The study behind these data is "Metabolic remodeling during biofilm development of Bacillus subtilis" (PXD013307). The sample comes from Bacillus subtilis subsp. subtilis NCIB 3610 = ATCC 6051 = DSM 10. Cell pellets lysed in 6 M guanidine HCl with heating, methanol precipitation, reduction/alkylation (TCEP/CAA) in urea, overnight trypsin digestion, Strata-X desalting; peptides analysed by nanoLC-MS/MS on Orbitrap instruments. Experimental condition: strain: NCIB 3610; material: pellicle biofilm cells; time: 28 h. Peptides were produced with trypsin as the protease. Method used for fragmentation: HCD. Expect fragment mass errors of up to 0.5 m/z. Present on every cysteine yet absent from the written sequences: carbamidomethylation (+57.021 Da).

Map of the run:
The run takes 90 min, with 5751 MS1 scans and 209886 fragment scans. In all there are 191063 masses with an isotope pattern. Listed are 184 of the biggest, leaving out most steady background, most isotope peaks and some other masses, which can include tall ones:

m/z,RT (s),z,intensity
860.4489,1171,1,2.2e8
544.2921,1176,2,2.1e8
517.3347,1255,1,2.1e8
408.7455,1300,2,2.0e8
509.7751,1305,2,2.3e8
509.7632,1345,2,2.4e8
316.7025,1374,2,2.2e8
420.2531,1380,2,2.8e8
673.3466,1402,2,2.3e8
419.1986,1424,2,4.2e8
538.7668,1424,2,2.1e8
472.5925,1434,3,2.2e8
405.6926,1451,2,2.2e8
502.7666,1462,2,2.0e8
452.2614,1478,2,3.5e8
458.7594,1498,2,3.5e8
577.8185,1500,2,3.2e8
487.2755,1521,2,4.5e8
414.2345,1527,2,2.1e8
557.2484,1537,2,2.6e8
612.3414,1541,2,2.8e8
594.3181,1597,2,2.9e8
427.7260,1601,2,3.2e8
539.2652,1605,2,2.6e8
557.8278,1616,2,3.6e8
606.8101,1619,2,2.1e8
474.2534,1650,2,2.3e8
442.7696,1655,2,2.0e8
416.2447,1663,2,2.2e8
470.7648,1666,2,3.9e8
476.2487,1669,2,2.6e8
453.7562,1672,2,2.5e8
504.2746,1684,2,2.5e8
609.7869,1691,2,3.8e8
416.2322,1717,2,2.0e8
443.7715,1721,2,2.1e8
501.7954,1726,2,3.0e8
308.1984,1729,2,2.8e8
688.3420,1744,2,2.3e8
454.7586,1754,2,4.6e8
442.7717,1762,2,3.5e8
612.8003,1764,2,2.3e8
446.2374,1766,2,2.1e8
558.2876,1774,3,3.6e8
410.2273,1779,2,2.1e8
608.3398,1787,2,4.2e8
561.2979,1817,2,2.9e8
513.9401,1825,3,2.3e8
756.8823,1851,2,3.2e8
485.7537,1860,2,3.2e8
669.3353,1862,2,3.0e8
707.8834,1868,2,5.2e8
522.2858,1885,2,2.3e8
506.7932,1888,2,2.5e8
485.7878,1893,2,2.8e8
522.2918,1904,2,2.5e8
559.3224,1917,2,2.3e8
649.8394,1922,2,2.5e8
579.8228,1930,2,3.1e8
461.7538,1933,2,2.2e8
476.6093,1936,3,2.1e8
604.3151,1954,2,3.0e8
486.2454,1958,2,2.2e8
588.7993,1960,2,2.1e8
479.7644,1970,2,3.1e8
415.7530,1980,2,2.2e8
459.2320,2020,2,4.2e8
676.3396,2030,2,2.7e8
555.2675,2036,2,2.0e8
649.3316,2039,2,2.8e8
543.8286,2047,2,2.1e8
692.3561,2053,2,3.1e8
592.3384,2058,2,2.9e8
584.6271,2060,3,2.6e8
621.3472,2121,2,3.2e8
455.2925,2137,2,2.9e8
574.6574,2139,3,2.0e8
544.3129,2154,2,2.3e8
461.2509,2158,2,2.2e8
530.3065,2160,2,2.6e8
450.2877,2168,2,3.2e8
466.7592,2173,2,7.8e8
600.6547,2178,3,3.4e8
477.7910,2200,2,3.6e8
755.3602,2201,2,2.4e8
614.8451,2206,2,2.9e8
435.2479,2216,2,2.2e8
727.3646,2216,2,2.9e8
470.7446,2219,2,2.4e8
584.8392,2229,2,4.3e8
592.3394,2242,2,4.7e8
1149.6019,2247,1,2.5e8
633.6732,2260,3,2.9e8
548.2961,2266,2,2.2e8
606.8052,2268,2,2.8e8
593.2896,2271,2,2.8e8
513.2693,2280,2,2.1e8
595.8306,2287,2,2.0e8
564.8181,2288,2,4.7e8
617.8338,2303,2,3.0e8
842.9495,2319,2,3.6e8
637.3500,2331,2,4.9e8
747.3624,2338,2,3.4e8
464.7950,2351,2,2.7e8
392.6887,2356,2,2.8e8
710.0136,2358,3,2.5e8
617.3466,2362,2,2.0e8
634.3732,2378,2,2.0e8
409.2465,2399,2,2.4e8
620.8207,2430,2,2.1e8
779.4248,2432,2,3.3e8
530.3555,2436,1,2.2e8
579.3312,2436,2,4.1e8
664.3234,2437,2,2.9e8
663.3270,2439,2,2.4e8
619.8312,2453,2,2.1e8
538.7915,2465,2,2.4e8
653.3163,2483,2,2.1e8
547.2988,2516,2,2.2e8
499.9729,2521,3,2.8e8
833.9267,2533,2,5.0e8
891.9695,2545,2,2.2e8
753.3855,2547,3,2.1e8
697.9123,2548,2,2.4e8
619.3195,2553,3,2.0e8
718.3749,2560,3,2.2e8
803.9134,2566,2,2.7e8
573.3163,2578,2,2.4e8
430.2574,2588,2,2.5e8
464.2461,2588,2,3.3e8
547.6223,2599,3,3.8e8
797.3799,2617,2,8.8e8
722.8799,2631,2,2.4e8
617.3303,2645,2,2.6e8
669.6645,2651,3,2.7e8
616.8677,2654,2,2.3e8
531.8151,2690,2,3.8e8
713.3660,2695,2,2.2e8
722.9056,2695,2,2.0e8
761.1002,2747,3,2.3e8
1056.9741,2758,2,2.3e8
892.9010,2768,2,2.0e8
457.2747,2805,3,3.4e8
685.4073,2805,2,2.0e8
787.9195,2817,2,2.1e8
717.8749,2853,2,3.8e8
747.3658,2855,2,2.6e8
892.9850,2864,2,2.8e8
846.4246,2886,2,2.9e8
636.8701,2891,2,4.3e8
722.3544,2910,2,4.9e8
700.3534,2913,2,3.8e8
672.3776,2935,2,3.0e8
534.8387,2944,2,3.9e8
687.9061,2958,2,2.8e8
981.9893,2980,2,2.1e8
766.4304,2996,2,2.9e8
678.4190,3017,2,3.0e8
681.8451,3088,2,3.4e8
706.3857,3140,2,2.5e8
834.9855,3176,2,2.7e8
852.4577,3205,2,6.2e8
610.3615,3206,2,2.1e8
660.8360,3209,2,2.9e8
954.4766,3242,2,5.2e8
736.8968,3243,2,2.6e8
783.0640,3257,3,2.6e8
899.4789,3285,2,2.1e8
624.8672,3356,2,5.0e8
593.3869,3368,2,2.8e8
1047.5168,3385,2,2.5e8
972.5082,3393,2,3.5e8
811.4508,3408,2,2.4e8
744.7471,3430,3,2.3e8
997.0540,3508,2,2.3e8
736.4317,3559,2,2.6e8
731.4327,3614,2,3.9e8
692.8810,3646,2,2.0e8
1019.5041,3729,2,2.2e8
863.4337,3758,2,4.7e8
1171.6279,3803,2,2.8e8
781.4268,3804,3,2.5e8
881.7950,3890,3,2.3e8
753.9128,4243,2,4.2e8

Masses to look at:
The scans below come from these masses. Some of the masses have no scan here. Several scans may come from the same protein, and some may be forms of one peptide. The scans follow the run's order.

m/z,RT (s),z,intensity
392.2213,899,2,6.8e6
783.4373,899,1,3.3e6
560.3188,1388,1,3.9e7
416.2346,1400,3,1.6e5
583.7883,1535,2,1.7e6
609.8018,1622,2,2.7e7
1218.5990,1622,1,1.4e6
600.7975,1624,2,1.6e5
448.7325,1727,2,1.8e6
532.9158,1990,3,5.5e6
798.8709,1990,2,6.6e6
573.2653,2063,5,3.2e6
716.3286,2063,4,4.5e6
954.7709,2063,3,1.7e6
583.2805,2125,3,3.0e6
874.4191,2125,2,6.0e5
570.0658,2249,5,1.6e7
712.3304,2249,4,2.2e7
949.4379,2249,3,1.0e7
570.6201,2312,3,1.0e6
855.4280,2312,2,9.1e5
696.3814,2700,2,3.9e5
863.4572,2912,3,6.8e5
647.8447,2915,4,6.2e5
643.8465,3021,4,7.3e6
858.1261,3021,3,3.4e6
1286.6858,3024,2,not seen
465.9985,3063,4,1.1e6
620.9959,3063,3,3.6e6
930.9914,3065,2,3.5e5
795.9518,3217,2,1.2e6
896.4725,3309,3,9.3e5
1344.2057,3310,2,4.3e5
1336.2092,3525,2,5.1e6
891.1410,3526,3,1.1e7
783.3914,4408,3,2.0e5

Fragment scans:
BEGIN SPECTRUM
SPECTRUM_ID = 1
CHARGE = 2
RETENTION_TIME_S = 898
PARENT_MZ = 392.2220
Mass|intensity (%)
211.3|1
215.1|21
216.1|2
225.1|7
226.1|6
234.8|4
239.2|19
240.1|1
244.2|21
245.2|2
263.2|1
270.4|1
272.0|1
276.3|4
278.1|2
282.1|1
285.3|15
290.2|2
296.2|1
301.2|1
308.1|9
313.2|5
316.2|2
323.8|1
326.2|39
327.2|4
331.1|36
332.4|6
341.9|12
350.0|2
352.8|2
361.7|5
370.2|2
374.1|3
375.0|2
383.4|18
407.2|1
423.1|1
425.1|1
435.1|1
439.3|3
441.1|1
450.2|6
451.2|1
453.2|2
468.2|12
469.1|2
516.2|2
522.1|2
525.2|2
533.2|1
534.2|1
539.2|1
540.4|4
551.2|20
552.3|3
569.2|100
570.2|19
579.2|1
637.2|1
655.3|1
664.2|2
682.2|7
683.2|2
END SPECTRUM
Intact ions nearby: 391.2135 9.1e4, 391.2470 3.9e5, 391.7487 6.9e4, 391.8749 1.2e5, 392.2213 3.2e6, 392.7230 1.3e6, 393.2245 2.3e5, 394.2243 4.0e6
Candidate sequences: {"TITHSPK": "99%"}
Identified fragments: [(215.1, "b2"), (234.8, "y4++"), (244.2, "y2"), (285.3, "y5++"), (313.2, "y3-H2O"), (316.2, "b3"), (331.1, "y3"), (341.9, "y6++"), (383.4, "parent-H2O++"), (450.2, "y4-H2O"), (468.2, "y4"), (469.1, "y4 13C"), (522.1, "b5-H2O"), (540.4, "b5"), (551.2, "y5-H2O"), (569.2, "y5"), (570.2, "y5 13C")]

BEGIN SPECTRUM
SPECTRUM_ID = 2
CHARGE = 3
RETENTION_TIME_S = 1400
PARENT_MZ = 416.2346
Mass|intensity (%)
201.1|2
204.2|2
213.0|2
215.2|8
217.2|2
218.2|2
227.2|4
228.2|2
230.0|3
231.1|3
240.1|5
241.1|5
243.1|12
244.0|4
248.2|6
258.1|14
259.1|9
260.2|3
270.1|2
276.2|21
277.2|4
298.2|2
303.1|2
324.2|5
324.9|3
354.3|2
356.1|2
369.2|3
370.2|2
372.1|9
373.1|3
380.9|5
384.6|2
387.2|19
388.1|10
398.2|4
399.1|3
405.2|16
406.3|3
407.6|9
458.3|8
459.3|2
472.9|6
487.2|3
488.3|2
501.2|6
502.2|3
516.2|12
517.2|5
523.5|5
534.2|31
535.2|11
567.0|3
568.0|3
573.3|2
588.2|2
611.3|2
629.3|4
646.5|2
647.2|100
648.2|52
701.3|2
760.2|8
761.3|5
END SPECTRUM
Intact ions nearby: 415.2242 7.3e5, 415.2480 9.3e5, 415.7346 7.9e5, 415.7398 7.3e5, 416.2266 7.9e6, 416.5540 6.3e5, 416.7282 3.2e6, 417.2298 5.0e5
Candidate sequences: unassigned

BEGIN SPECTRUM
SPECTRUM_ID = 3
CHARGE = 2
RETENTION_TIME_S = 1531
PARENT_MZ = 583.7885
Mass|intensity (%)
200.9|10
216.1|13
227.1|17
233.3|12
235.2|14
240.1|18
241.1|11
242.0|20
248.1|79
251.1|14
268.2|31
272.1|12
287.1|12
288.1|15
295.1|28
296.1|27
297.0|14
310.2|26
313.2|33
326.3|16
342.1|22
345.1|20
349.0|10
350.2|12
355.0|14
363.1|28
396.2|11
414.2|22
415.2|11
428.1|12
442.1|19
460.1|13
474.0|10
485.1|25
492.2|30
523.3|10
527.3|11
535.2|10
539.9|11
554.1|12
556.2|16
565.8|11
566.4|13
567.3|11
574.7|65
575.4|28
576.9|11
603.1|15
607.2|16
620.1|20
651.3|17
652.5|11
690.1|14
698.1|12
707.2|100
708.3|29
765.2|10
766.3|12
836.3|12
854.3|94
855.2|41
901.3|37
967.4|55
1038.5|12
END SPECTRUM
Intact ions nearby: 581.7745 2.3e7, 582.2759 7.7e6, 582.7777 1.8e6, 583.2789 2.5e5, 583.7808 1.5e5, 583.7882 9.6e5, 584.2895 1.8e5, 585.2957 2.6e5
Candidate sequences: {"QAIFSQEDTK": "99%"}
Identified fragments: [(248.1, "y2"), (295.1, "b3-H2O"), (313.2, "b3"), (345.1, "y3-H2O or y6-H2O++"), (363.1, "y3"), (442.1, "b4-H2O"), (460.1, "b4"), (492.2, "y4"), (574.7, "parent-H2O++"), (603.1, "y5-NH3"), (707.2, "y6"), (708.3, "y6 13C"), (836.3, "y7-H2O"), (854.3, "y7"), (855.2, "y7 13C"), (901.3, "b8-H2O"), (967.4, "y8"), (1038.5, "y9")]

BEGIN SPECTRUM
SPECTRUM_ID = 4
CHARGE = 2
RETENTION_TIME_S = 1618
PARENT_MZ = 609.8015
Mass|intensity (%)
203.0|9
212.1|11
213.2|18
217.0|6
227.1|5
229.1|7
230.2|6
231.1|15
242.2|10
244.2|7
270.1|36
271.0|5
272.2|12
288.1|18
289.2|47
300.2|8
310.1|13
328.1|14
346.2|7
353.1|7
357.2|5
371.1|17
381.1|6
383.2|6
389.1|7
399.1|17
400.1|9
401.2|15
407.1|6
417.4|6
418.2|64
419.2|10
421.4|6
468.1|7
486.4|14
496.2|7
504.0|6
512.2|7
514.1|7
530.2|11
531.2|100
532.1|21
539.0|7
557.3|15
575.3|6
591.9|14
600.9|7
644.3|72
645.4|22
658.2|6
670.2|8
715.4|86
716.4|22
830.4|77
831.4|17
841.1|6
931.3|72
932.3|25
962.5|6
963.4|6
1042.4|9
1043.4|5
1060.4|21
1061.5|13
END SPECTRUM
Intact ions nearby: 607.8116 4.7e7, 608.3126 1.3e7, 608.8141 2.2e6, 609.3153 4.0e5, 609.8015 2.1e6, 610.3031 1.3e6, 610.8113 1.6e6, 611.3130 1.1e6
Candidate sequences: {"GTETDALIENR": "99%"}
Identified fragments: [(270.1, "b3-H2O"), (272.2, "y2-NH3"), (288.1, "b3"), (289.2, "y2"), (371.1, "b4-H2O"), (389.1, "b4"), (401.2, "y3-NH3"), (418.2, "y3"), (419.2, "y3 13C"), (504.0, "b5"), (514.1, "y4-NH3"), (531.2, "y4"), (532.1, "y4 13C"), (557.3, "b6-H2O"), (575.3, "b6"), (600.9, "parent-H2O++"), (644.3, "y5"), (645.4, "y5 13C"), (670.2, "b7-H2O"), (715.4, "y6"), (716.4, "y6 13C"), (830.4, "y7"), (831.4, "y7 13C"), (931.3, "y8"), (932.3, "y8 13C"), (1042.4, "y9-H2O"), (1060.4, "y9"), (1061.5, "y9 13C")]

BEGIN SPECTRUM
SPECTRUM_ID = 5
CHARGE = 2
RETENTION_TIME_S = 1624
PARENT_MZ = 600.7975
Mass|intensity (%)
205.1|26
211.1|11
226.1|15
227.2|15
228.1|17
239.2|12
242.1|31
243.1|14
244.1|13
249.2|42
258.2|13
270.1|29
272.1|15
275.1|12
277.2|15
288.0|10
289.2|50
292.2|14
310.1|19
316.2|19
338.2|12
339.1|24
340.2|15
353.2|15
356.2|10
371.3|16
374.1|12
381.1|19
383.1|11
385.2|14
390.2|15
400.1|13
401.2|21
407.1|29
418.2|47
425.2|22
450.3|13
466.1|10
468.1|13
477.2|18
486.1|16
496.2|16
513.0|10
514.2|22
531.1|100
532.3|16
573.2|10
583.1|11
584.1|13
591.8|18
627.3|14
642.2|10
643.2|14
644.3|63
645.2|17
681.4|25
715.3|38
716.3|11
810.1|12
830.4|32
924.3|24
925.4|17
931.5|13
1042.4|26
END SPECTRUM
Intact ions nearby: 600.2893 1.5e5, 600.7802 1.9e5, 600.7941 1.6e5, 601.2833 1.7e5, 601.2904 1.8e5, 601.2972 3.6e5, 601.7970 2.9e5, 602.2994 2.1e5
Candidate sequences: {"GTE[Dehydrated]TDALIENR": "40%", "GT[Dehydrated]ETDALIENR": "35%", "GTET[Dehydrated]DALIENR": "15%"}
The site of the modification is ambiguous.
Identified fragments for the first candidate: [(242.1, "a3"), (270.1, "b3"), (272.1, "y2-NH3"), (289.2, "y2"), (418.2, "y3"), (466.1, "y8++"), (468.1, "b5-H2O"), (486.1, "b5"), (514.2, "y4-NH3"), (531.1, "y4"), (532.3, "y4 13C"), (591.8, "parent-H2O++"), (644.3, "y5"), (645.2, "y5 13C"), (715.3, "y6"), (716.3, "y6 13C"), (830.4, "y7"), (931.5, "y8"), (1042.4, "y9")]

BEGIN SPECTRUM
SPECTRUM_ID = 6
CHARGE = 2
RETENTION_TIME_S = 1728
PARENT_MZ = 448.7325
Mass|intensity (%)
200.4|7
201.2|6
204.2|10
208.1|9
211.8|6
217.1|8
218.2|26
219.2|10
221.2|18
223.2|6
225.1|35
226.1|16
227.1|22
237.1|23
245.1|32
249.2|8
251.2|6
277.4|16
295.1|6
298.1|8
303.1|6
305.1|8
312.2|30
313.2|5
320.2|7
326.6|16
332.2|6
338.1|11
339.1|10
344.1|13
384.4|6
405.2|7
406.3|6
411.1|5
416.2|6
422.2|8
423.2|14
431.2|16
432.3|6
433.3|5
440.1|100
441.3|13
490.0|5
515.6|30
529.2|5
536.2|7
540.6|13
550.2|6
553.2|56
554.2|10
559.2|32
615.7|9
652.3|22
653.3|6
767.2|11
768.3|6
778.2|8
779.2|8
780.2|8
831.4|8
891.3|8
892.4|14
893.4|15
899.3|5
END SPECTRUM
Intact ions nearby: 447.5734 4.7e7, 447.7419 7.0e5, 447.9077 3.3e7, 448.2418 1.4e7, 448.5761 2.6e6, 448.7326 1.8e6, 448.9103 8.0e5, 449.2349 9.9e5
Candidate sequences: unidentified

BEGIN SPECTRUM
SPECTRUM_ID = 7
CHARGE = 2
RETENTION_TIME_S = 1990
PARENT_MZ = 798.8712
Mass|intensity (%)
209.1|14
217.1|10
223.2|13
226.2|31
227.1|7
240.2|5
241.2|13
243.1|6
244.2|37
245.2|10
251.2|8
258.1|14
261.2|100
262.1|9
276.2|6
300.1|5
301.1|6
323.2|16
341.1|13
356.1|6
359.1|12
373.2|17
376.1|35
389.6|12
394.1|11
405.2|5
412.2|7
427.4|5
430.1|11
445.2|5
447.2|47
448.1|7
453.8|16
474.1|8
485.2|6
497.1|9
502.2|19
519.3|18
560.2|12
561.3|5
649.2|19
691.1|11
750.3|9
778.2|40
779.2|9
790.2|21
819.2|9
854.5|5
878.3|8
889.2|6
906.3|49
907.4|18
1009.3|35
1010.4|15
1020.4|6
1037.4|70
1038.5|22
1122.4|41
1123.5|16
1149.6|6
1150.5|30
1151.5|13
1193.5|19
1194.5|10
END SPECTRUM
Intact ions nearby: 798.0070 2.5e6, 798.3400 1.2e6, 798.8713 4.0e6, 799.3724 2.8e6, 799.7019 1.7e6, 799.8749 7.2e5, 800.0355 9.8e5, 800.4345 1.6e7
Candidate sequences: {"TRDEFEQMIADNK": "99%"}
Identified fragments: [(240.2, "b2-H2O"), (241.2, "b2-NH3"), (243.1, "y2-H2O"), (258.1, "b2"), (261.2, "y2"), (356.1, "b3-NH3"), (359.1, "y3-NH3"), (373.2, "b3"), (376.1, "y3"), (389.6, "b6++"), (430.1, "y4-NH3"), (447.2, "y4"), (448.1, "y4 13C"), (453.8, "b7++"), (474.1, "a4"), (485.2, "b4-NH3"), (502.2, "b4"), (519.3, "b8++"), (560.2, "y5"), (561.3, "y5 13C"), (649.2, "b5"), (750.3, "a6"), (778.2, "b6"), (779.2, "b6 13C"), (819.2, "y7"), (878.3, "a7"), (889.2, "b7-NH3"), (906.3, "b7"), (907.4, "b7 13C"), (1020.4, "b8-NH3"), (1037.4, "b8"), (1038.5, "b8 13C"), (1150.5, "b9"), (1151.5, "b9 13C"), (1193.5, "a10")]

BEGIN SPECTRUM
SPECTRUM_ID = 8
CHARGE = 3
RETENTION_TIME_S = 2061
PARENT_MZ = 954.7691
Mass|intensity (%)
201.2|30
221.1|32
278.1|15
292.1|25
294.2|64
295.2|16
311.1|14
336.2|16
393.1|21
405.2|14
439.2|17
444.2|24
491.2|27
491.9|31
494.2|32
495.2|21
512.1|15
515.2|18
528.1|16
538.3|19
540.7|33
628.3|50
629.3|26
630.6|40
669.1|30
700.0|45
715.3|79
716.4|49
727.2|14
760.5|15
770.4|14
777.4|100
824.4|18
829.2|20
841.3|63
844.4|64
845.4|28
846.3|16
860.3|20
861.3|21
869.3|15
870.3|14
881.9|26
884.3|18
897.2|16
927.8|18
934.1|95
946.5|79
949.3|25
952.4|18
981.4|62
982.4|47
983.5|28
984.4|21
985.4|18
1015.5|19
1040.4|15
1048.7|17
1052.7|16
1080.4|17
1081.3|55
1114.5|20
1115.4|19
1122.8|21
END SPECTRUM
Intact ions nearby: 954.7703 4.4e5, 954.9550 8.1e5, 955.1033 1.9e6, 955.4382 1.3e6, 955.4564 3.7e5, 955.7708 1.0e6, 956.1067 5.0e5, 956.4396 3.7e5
Candidate sequences: {"GYGDYFGHSTGHGLGM[Oxidation]EVHESPGLSVR": "99%"}
Identified fragments: [(221.1, "b2"), (278.1, "b3"), (393.1, "b4"), (491.2, "y9++"), (528.1, "a5"), (540.7, "y10++"), (628.3, "y6"), (629.3, "y6 13C"), (669.1, "b13++"), (715.3, "y7"), (824.4, "y23+++"), (844.4, "y8"), (845.4, "y8 13C"), (869.3, "a8"), (981.4, "y9"), (982.4, "y9 13C"), (1080.4, "y21++ or y10"), (1114.5, "a11")]

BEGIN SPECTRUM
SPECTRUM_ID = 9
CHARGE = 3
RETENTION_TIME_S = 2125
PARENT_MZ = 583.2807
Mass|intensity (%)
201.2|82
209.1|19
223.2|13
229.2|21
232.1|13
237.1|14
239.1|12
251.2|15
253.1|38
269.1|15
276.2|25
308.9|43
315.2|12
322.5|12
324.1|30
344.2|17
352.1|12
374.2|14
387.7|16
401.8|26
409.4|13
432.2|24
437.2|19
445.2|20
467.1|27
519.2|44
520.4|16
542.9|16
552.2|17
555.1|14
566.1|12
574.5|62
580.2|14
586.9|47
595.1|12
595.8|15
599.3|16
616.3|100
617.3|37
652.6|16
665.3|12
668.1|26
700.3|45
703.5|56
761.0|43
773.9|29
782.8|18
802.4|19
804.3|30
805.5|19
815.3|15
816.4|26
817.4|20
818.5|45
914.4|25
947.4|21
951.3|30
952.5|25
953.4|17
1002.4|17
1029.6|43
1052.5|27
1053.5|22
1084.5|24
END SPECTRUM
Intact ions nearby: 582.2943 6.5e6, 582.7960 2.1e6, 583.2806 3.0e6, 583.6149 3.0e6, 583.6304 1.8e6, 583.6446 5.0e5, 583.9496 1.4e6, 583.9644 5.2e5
Candidate sequences: {"IAENMHTFGMPSTVGR": "99%"}
Identified fragments: [(232.1, "y2"), (308.9, "y6++"), (374.2, "y7++"), (432.2, "y4"), (519.2, "y5"), (520.4, "y5 13C"), (599.3, "y6-NH3"), (616.3, "y6"), (617.3, "y6 13C"), (700.3, "b13-H2O++"), (782.8, "y14++"), (804.3, "y8"), (805.5, "y8 13C"), (951.3, "y9"), (1052.5, "y10"), (1053.5, "y10 13C")]

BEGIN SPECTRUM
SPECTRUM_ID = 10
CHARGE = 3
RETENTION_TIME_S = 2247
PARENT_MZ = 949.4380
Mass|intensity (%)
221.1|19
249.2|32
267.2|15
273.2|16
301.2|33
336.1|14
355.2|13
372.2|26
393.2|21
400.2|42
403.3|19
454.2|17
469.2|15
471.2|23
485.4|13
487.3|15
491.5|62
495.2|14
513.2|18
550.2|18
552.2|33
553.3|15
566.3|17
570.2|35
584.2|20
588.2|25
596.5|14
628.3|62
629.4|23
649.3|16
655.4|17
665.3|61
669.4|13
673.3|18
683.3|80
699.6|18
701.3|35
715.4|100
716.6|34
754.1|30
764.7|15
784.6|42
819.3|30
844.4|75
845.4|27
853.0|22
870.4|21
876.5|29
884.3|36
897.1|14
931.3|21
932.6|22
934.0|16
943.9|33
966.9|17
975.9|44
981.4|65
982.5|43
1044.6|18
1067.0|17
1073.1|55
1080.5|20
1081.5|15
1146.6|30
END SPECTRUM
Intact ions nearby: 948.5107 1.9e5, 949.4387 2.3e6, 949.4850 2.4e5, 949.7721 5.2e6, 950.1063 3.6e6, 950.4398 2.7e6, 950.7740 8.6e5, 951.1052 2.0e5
Against scan 8, this peptide measures about 15.99 Da lighter. Recurring here: that scan's b2, b4, y6, y7, y8 and y9.
Candidate sequences: {"GYGDYFGHSTGHGLGMEVHESPGLSVR": "99%"}
Identified fragments: [(221.1, "b2"), (393.2, "b4"), (513.2, "y5-H2O"), (588.2, "y17+++"), (628.3, "y6"), (629.4, "y6 13C"), (699.6, "y13++"), (715.4, "y7"), (754.1, "b15++"), (784.6, "y15++"), (819.3, "b16++"), (844.4, "y8"), (845.4, "y8 13C"), (853.0, "y16++"), (884.3, "b17++"), (897.1, "b8"), (975.9, "y19++"), (981.4, "y9"), (982.5, "y9 13C"), (1080.5, "y10"), (1081.5, "y10 13C")]

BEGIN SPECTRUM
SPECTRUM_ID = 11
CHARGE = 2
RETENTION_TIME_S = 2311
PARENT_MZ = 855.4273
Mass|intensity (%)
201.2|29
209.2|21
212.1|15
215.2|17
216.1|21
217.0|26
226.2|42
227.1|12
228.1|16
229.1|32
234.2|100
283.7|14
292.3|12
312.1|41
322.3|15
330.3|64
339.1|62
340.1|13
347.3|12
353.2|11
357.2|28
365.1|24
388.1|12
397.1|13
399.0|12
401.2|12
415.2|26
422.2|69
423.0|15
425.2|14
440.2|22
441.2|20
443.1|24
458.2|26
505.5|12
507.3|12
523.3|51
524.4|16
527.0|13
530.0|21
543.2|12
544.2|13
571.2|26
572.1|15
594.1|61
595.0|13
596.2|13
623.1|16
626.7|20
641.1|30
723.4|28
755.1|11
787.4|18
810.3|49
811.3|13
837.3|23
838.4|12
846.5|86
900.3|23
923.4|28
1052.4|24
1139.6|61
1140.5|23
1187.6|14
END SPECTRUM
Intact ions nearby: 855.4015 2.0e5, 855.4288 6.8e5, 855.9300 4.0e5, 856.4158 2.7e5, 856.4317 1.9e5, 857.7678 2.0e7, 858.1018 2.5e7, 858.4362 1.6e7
Candidate sequences: {"KPMTLSELSEATGMSK": "99%"}
Identified fragments: [(209.2, "b2-NH3"), (216.1, "y2-H2O"), (217.0, "y2-NH3"), (226.2, "b2"), (234.2, "y2"), (339.1, "b3-H2O"), (357.2, "b3"), (365.1, "y3"), (422.2, "y4"), (440.2, "b4-H2O"), (458.2, "b4"), (523.3, "y5"), (524.4, "y5 13C"), (527.0, "y10++"), (543.2, "a5"), (571.2, "b5"), (594.1, "y6"), (595.0, "y6 13C"), (723.4, "y7"), (787.4, "b7"), (810.3, "y8"), (811.3, "y8 13C"), (846.5, "parent-H2O++"), (900.3, "b8"), (923.4, "y9"), (1052.4, "y10"), (1139.6, "y11"), (1140.5, "y11 13C"), (1187.6, "b11")]

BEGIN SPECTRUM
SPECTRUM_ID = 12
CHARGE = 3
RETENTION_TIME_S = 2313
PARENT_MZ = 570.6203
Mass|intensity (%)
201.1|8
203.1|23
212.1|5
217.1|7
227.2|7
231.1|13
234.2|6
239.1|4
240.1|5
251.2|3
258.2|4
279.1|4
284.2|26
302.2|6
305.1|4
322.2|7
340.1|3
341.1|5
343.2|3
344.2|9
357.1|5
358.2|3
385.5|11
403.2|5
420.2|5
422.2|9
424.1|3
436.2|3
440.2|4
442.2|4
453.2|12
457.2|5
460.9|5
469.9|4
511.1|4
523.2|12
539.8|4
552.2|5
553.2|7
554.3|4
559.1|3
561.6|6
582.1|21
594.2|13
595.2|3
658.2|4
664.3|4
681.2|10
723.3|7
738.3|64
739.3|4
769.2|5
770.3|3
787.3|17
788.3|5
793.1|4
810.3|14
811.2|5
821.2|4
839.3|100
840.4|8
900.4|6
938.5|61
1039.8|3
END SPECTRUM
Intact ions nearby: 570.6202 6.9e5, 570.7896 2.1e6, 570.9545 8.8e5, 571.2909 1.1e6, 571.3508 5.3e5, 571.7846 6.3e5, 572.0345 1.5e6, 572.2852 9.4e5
The same neutral mass as scan 11, in a different charge state and at about the same time. Shared peaks include scan 11's b3, b7, b8, y2, y4, y5, y7 and y8.
Candidate sequences: {"KPMTLSELSEATGMSK": "99%"}
Identified fragments: [(234.2, "y2"), (340.1, "b3-NH3"), (357.1, "b3"), (422.2, "y4"), (440.2, "b4-H2O"), (453.2, "y9-H2O++"), (523.2, "y5"), (594.2, "y6 or b11++"), (658.2, "b6"), (723.3, "y7"), (787.3, "b7"), (788.3, "b7 13C"), (810.3, "y8"), (811.2, "y8 13C"), (900.4, "b8")]

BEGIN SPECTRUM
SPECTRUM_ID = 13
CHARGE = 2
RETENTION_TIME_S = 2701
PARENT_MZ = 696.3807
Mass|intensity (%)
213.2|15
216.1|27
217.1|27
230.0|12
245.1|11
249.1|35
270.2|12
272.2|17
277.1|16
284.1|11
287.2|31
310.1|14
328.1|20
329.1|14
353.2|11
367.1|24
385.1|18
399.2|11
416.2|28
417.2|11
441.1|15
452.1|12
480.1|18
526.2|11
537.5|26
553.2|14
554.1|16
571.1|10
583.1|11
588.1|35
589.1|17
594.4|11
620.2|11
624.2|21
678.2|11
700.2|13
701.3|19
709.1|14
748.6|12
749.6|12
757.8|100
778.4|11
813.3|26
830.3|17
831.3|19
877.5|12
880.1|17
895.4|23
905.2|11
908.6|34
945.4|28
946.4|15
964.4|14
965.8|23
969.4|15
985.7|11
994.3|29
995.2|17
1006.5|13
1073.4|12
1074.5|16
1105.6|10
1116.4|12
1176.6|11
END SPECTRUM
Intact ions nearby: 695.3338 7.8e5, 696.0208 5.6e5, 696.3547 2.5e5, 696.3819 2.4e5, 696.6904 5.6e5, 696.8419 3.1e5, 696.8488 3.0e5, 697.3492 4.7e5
Candidate sequences: {"SQAVEVANLLYGK": "90%"}
Identified fragments: [(216.1, "b2"), (270.2, "b3-NH3"), (287.2, "b3"), (367.1, "y3"), (480.1, "y4"), (778.4, "y7"), (877.5, "y8"), (895.4, "b9-NH3"), (1006.5, "y9"), (1105.6, "y10"), (1176.6, "y11")]

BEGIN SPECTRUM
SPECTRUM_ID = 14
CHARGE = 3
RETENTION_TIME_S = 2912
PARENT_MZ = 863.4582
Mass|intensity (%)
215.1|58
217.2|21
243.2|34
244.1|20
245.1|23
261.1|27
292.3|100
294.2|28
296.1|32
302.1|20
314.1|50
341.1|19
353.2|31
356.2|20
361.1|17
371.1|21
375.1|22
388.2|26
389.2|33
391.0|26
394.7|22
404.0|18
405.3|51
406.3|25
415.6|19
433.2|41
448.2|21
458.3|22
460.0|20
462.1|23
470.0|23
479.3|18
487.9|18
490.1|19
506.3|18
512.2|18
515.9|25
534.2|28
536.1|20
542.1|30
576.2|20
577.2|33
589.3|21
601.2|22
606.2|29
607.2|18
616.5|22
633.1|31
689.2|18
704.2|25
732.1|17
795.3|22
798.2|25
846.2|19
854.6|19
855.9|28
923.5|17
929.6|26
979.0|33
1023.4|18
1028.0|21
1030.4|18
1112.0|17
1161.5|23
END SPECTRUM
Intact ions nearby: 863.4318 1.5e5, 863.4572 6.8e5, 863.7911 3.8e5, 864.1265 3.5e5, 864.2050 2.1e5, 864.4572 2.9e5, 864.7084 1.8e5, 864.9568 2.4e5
Candidate sequences: {"EIYQVVFDAQALGVAHIKPGM[Oxidation]TGK": "90%"}
Identified fragments: [(215.1, "a2"), (243.2, "b2"), (388.2, "b3-H2O"), (534.2, "b4"), (589.3, "y6-NH3"), (606.2, "y6"), (633.1, "b5 or b11++"), (798.2, "y16++"), (855.9, "y17++"), (979.0, "y19++"), (1028.0, "y20++")]

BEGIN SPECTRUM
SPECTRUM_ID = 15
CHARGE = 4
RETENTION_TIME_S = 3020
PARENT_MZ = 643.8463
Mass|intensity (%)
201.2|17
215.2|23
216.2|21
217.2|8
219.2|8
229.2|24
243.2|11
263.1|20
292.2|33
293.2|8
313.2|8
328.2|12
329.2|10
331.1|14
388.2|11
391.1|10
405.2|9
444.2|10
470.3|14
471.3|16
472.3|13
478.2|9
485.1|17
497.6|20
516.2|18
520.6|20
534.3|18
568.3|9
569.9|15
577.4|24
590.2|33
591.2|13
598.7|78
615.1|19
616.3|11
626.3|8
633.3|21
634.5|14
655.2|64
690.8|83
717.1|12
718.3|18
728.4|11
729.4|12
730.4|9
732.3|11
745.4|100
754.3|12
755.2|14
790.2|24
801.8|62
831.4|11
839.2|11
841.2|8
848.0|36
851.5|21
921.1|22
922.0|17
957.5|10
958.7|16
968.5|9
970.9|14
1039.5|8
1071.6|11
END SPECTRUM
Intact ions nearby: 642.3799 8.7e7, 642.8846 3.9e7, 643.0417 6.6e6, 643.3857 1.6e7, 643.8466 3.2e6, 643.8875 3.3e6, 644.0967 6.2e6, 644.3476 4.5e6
Against scan 14, the neutral mass is about 16.00 Da lighter. Recurring here: scan 14's b2 and b4. Shifted by that mass, divided by the ion's charge: scan 14's y6 to 590.2, y16++ to 790.2, y17++ to 848.0, y19++ to 970.9.
Candidate sequences: {"EIYQVVFDAQALGVAHIKPGMTGK": "99%"}
Identified fragments: [(243.2, "b2"), (388.2, "b3-H2O"), (516.2, "b4-H2O"), (534.3, "b4"), (569.9, "y11++"), (590.2, "y6"), (591.2, "y6 13C"), (598.7, "y12++"), (616.3, "b5-NH3"), (633.3, "b5"), (655.2, "y13++"), (690.8, "y14++"), (718.3, "y7"), (732.3, "b6"), (745.4, "y15-H2O++"), (754.3, "y15++"), (790.2, "y16++"), (831.4, "y8"), (848.0, "y17++"), (921.1, "y18++"), (968.5, "y9"), (970.9, "y19++"), (1039.5, "y10")]

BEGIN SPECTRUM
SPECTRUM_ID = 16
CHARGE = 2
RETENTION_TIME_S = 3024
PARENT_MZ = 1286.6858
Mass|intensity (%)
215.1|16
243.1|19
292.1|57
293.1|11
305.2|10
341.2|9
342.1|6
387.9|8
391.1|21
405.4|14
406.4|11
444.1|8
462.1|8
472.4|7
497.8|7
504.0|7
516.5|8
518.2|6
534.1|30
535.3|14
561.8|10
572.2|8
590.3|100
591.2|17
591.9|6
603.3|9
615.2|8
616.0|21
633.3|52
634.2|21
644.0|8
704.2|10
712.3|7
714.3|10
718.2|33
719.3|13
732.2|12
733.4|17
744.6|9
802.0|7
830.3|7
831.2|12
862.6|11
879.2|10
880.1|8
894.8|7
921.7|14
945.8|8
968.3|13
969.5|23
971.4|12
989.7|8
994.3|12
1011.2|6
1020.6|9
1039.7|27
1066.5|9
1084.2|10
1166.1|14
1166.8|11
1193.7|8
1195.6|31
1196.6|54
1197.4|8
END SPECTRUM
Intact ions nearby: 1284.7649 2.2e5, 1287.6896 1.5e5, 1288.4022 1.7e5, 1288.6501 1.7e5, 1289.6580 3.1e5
The same neutral mass as scan 15, in a different charge state and at about the same time. Shared peaks include scan 15's b4, b5, b6, y6, y7, y8, y9 and y10.
Candidate sequences: {"EIYQVVFDAQALGVAHIKPGMTGK": "99%"}
Identified fragments: [(215.1, "a2"), (243.1, "b2"), (305.2, "y3"), (534.1, "b4"), (572.2, "y6-H2O"), (590.3, "y6"), (591.2, "y6 13C"), (615.2, "b5-H2O"), (616.0, "b5-NH3"), (633.3, "b5"), (634.2, "b5 13C"), (704.2, "a6"), (714.3, "b6-H2O"), (718.2, "y7"), (719.3, "y7 13C"), (732.2, "b6"), (831.2, "y8"), (879.2, "b7"), (968.3, "y9"), (994.3, "b8"), (1039.7, "y10"), (1084.2, "y21++"), (1193.7, "b10"), (1195.6, "y12")]

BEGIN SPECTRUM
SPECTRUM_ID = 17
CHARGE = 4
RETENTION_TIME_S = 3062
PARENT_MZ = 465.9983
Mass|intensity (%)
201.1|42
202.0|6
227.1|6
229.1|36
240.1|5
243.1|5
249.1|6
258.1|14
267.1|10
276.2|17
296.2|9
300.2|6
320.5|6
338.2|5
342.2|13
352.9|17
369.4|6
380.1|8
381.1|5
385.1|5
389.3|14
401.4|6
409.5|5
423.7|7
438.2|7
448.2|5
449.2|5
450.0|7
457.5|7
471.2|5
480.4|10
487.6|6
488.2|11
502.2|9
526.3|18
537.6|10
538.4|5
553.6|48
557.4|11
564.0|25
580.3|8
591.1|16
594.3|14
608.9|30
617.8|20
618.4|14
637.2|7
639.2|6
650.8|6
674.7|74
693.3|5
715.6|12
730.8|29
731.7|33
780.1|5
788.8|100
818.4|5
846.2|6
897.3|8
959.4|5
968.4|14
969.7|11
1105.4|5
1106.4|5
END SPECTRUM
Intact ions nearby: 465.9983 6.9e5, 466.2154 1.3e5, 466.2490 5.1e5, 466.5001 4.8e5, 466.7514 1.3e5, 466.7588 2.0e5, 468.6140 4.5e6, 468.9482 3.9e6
Candidate sequences: {"TALDIIEHAEEHLIEK": "99%"}
Identified fragments: [(201.1, "b4++"), (258.1, "a3 or y2-H2O"), (276.2, "y2"), (389.3, "y3"), (401.4, "b4"), (449.2, "y7++"), (502.2, "y4"), (526.3, "y13+++"), (553.6, "y9++"), (564.0, "y14+++"), (608.9, "y10-H2O++"), (617.8, "y10++"), (674.7, "y11++"), (730.8, "y12++"), (788.8, "y13++"), (897.3, "y7"), (968.4, "y8")]

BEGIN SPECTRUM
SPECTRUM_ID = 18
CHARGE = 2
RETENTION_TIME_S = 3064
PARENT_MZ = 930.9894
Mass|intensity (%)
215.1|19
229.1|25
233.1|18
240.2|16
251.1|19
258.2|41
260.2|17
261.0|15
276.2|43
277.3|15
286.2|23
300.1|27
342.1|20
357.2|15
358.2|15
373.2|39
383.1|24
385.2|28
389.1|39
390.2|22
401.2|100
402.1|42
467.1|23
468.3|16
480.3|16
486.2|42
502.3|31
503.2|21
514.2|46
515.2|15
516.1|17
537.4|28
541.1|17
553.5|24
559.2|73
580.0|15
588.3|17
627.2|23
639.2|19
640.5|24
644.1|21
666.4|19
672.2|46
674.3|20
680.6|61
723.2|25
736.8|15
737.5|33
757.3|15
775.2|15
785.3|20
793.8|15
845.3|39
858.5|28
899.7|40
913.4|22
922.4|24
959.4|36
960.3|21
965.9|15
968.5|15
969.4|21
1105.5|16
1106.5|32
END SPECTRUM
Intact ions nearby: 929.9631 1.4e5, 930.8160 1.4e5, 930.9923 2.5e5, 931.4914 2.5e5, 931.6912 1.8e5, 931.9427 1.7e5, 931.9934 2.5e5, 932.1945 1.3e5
Same neutral mass as scan 17, in a different charge state and at about the same time. Recurring here: scan 17's b4, y2, y3, y4, y8, y9++ and y11++.
Candidate sequences: {"TALDIIEHAEEHLIEK": "99%"}
Identified fragments: [(258.2, "a3"), (276.2, "y2"), (286.2, "b3"), (383.1, "b4-H2O"), (389.1, "y3"), (401.2, "b4"), (502.3, "y4"), (514.2, "b5"), (515.2, "b5 13C"), (553.5, "y9++"), (639.2, "y5"), (674.3, "y11++"), (845.3, "y14++"), (968.5, "y8"), (1105.5, "y9")]

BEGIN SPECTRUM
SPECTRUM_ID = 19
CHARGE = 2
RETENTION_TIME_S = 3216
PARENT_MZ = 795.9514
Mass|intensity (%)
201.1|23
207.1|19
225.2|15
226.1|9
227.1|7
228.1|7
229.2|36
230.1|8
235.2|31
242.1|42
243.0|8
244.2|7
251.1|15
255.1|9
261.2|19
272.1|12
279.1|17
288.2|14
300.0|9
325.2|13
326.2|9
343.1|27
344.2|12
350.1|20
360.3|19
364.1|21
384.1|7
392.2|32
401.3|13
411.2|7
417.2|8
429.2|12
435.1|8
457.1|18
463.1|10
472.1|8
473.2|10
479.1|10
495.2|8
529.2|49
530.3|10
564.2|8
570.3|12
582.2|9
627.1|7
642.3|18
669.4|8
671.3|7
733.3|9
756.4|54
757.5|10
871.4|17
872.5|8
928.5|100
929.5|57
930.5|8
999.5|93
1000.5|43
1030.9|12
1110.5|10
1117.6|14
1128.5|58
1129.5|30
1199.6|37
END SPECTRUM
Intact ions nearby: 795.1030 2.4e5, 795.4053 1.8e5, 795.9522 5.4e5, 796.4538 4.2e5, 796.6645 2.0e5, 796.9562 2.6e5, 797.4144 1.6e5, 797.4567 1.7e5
Candidate sequences: {"LQTMSTPVFLIVNK": "99%"}
Identified fragments: [(225.2, "b2-NH3"), (242.1, "b2"), (261.2, "y2"), (325.2, "b3-H2O"), (343.1, "b3"), (360.3, "y3"), (457.1, "b4-NH3"), (473.2, "y4"), (733.3, "y6"), (929.5, "y8"), (930.5, "y8 13C"), (1117.6, "y10")]

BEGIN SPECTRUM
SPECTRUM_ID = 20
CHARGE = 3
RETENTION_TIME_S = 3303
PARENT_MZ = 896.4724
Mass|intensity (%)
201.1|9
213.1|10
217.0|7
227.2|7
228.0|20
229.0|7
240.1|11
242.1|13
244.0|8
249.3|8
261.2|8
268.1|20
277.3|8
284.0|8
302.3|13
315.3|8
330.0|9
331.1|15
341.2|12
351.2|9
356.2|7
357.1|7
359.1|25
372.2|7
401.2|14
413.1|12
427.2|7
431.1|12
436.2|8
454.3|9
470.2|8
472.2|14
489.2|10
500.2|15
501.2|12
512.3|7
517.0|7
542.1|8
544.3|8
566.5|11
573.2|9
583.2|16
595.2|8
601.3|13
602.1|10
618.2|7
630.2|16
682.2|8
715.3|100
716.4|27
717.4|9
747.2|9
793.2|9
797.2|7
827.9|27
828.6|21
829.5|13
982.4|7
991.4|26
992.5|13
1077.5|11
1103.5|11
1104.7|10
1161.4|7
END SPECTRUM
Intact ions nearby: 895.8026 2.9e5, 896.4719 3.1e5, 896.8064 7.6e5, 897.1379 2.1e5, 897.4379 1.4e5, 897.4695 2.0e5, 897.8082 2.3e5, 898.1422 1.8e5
Candidate sequences: {"SSAILEPGM[Oxidation]VVTVEPGIYIPETGGVR": "90%"}
Identified fragments: [(228.0, "b3-H2O"), (331.1, "y3"), (359.1, "b4"), (454.3, "b5-H2O"), (472.2, "b5"), (489.2, "y5"), (583.2, "b6-H2O"), (618.2, "y6"), (715.3, "y7"), (716.4, "y7 13C"), (991.4, "y9"), (992.5, "y9 13C")]

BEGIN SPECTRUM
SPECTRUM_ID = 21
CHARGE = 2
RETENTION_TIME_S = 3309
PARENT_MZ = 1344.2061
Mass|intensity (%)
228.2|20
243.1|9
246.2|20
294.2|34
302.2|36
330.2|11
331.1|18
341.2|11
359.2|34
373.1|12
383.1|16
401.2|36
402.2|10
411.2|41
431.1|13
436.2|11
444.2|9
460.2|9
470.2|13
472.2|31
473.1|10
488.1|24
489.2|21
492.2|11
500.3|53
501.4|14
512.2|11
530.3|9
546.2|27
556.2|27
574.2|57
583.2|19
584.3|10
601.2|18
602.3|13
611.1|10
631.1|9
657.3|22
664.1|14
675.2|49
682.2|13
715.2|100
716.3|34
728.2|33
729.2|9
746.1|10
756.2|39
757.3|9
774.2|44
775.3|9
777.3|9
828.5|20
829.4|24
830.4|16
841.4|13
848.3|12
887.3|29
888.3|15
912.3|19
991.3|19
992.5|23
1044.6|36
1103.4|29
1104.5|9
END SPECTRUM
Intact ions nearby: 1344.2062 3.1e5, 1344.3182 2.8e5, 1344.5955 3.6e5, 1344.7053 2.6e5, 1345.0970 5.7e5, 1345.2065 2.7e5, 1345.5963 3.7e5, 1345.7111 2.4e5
The same neutral mass as scan 20, at another charge and at about the same time. Recurring here: that scan's b4, b5, y3, y5, y7 and y9.
Candidate sequences: {"SSAILEPGM[Oxidation]VVTVEPGIYIPETGGVR": "90%"}
Identified fragments: [(246.2, "b3"), (331.1, "y3"), (341.2, "b4-H2O"), (359.2, "b4"), (444.2, "a5"), (472.2, "b5"), (473.1, "b5 13C"), (489.2, "y5"), (583.2, "b6-H2O"), (601.2, "b6"), (715.2, "y7"), (716.3, "y7 13C"), (828.5, "y8"), (991.3, "y9"), (1104.5, "y10")]

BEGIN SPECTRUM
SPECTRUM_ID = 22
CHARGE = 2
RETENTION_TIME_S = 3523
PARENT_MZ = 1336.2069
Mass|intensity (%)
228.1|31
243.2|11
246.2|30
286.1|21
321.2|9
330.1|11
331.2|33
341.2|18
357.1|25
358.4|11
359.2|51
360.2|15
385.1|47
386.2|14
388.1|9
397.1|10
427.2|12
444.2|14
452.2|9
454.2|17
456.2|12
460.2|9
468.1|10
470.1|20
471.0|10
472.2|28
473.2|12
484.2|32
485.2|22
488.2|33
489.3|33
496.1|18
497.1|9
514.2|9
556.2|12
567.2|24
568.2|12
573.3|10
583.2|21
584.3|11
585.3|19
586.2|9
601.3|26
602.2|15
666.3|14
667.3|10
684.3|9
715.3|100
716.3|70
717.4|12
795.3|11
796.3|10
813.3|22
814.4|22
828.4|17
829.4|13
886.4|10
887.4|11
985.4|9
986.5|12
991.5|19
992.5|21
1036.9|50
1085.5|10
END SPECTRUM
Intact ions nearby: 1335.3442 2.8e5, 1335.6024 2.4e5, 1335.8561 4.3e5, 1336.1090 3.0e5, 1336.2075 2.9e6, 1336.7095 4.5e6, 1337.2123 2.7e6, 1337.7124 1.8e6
Compared with scan 20, this peptide measures about 16.00 Da lighter. Recurring here: scan 20's b4, b5, y3, y7 and y9.
Candidate sequences: {"SSAILEPGMVVTVEPGIYIPETGGVR": "90%"}
Identified fragments: [(228.1, "b3-H2O"), (246.2, "b3"), (331.2, "y3"), (341.2, "b4-H2O"), (359.2, "b4"), (360.2, "b4 13C"), (388.1, "y4"), (444.2, "a5"), (454.2, "b5-H2O"), (472.2, "b5"), (473.2, "b5 13C"), (573.3, "a6"), (583.2, "b6-H2O"), (601.3, "b6"), (715.3, "y7"), (828.4, "y8"), (886.4, "b9"), (985.4, "b10"), (991.5, "y9")]

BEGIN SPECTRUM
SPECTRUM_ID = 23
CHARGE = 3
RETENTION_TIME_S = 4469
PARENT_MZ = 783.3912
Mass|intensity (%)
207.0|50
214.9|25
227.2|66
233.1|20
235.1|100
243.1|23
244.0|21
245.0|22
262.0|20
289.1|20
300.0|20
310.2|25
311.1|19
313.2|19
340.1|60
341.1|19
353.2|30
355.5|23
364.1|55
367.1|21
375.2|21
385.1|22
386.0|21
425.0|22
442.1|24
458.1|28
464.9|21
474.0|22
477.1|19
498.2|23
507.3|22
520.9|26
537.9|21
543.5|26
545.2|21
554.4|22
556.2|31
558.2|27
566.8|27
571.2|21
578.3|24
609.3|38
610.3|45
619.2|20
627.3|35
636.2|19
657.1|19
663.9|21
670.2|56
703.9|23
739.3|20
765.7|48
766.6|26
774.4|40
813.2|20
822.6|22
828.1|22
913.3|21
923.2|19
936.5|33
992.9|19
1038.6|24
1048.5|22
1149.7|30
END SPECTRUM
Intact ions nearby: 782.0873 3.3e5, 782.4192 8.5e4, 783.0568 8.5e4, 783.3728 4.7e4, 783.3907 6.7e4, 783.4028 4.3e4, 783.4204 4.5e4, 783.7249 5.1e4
Candidate sequences: no peptide assigned

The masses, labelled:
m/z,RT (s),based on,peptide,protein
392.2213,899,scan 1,TITHSPK,yqhT
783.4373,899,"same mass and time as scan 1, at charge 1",TITHSPK,yqhT
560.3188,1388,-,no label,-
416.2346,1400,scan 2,no label,-
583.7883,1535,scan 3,QAIFSQEDTK,gmk
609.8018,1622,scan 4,GTETDALIENR,gmk
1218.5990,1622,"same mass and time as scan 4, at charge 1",GTETDALIENR,gmk
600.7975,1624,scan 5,GTE[Dehydrated]TDALIENR (site uncertain),gmk
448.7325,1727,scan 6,no label,-
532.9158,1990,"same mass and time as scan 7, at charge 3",TRDEFEQMIADNK,gmk
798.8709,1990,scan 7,TRDEFEQMIADNK,gmk
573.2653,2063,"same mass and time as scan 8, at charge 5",GYGDYFGHSTGHGLGM[Oxidation]EVHESPGLSVR,yqhT
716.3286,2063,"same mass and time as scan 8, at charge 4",GYGDYFGHSTGHGLGM[Oxidation]EVHESPGLSVR,yqhT
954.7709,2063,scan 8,GYGDYFGHSTGHGLGM[Oxidation]EVHESPGLSVR,yqhT
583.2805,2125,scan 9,IAENMHTFGMPSTVGR,opcR
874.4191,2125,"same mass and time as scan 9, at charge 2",IAENMHTFGMPSTVGR,opcR
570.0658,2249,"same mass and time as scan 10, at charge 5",GYGDYFGHSTGHGLGMEVHESPGLSVR,yqhT
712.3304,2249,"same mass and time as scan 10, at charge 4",GYGDYFGHSTGHGLGMEVHESPGLSVR,yqhT
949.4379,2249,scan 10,GYGDYFGHSTGHGLGMEVHESPGLSVR,yqhT
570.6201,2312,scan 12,KPMTLSELSEATGMSK,opcR
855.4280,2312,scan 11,KPMTLSELSEATGMSK,opcR
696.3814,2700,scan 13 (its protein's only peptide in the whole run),SQAVEVANLLYGK,yqfT (rests on one peptide)
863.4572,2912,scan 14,EIYQVVFDAQALGVAHIKPGM[Oxidation]TGK,yqhT
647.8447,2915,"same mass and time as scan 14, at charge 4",EIYQVVFDAQALGVAHIKPGM[Oxidation]TGK,yqhT
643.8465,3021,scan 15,EIYQVVFDAQALGVAHIKPGMTGK,yqhT
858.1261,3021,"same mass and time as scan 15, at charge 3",EIYQVVFDAQALGVAHIKPGMTGK,yqhT
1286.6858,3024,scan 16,EIYQVVFDAQALGVAHIKPGMTGK,yqhT
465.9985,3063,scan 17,TALDIIEHAEEHLIEK,opcR
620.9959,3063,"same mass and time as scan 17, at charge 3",TALDIIEHAEEHLIEK,opcR
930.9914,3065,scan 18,TALDIIEHAEEHLIEK,opcR
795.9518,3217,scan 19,LQTMSTPVFLIVNK,era
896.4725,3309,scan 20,SSAILEPGM[Oxidation]VVTVEPGIYIPETGGVR,yqhT
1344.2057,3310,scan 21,SSAILEPGM[Oxidation]VVTVEPGIYIPETGGVR,yqhT
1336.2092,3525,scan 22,SSAILEPGMVVTVEPGIYIPETGGVR,yqhT
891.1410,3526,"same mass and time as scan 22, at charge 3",SSAILEPGMVVTVEPGIYIPETGGVR,yqhT
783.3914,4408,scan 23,no label,-

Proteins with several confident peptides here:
- Scans 1, 8, 10, 14, 15, 16, 20, 21 and 22: 4 peptides of Uncharacterized peptidase YqhT (yqhT, P54518). These scans cover residues 239-262, 276-328 and 342-348 of its 353 residues.
- Scans 3, 4, 5 and 7: 3 peptides of Guanylate kinase (gmk, O34328). These scans cover residues 23-32, 58-70 and 139-149 of its 204 residues.
- Scans 9, 11, 12, 17 and 18: 3 peptides of HTH-type transcriptional repressor OpcR (opcR, O34709). These scans cover residues 4-35 and 45-60 of its 185 residues.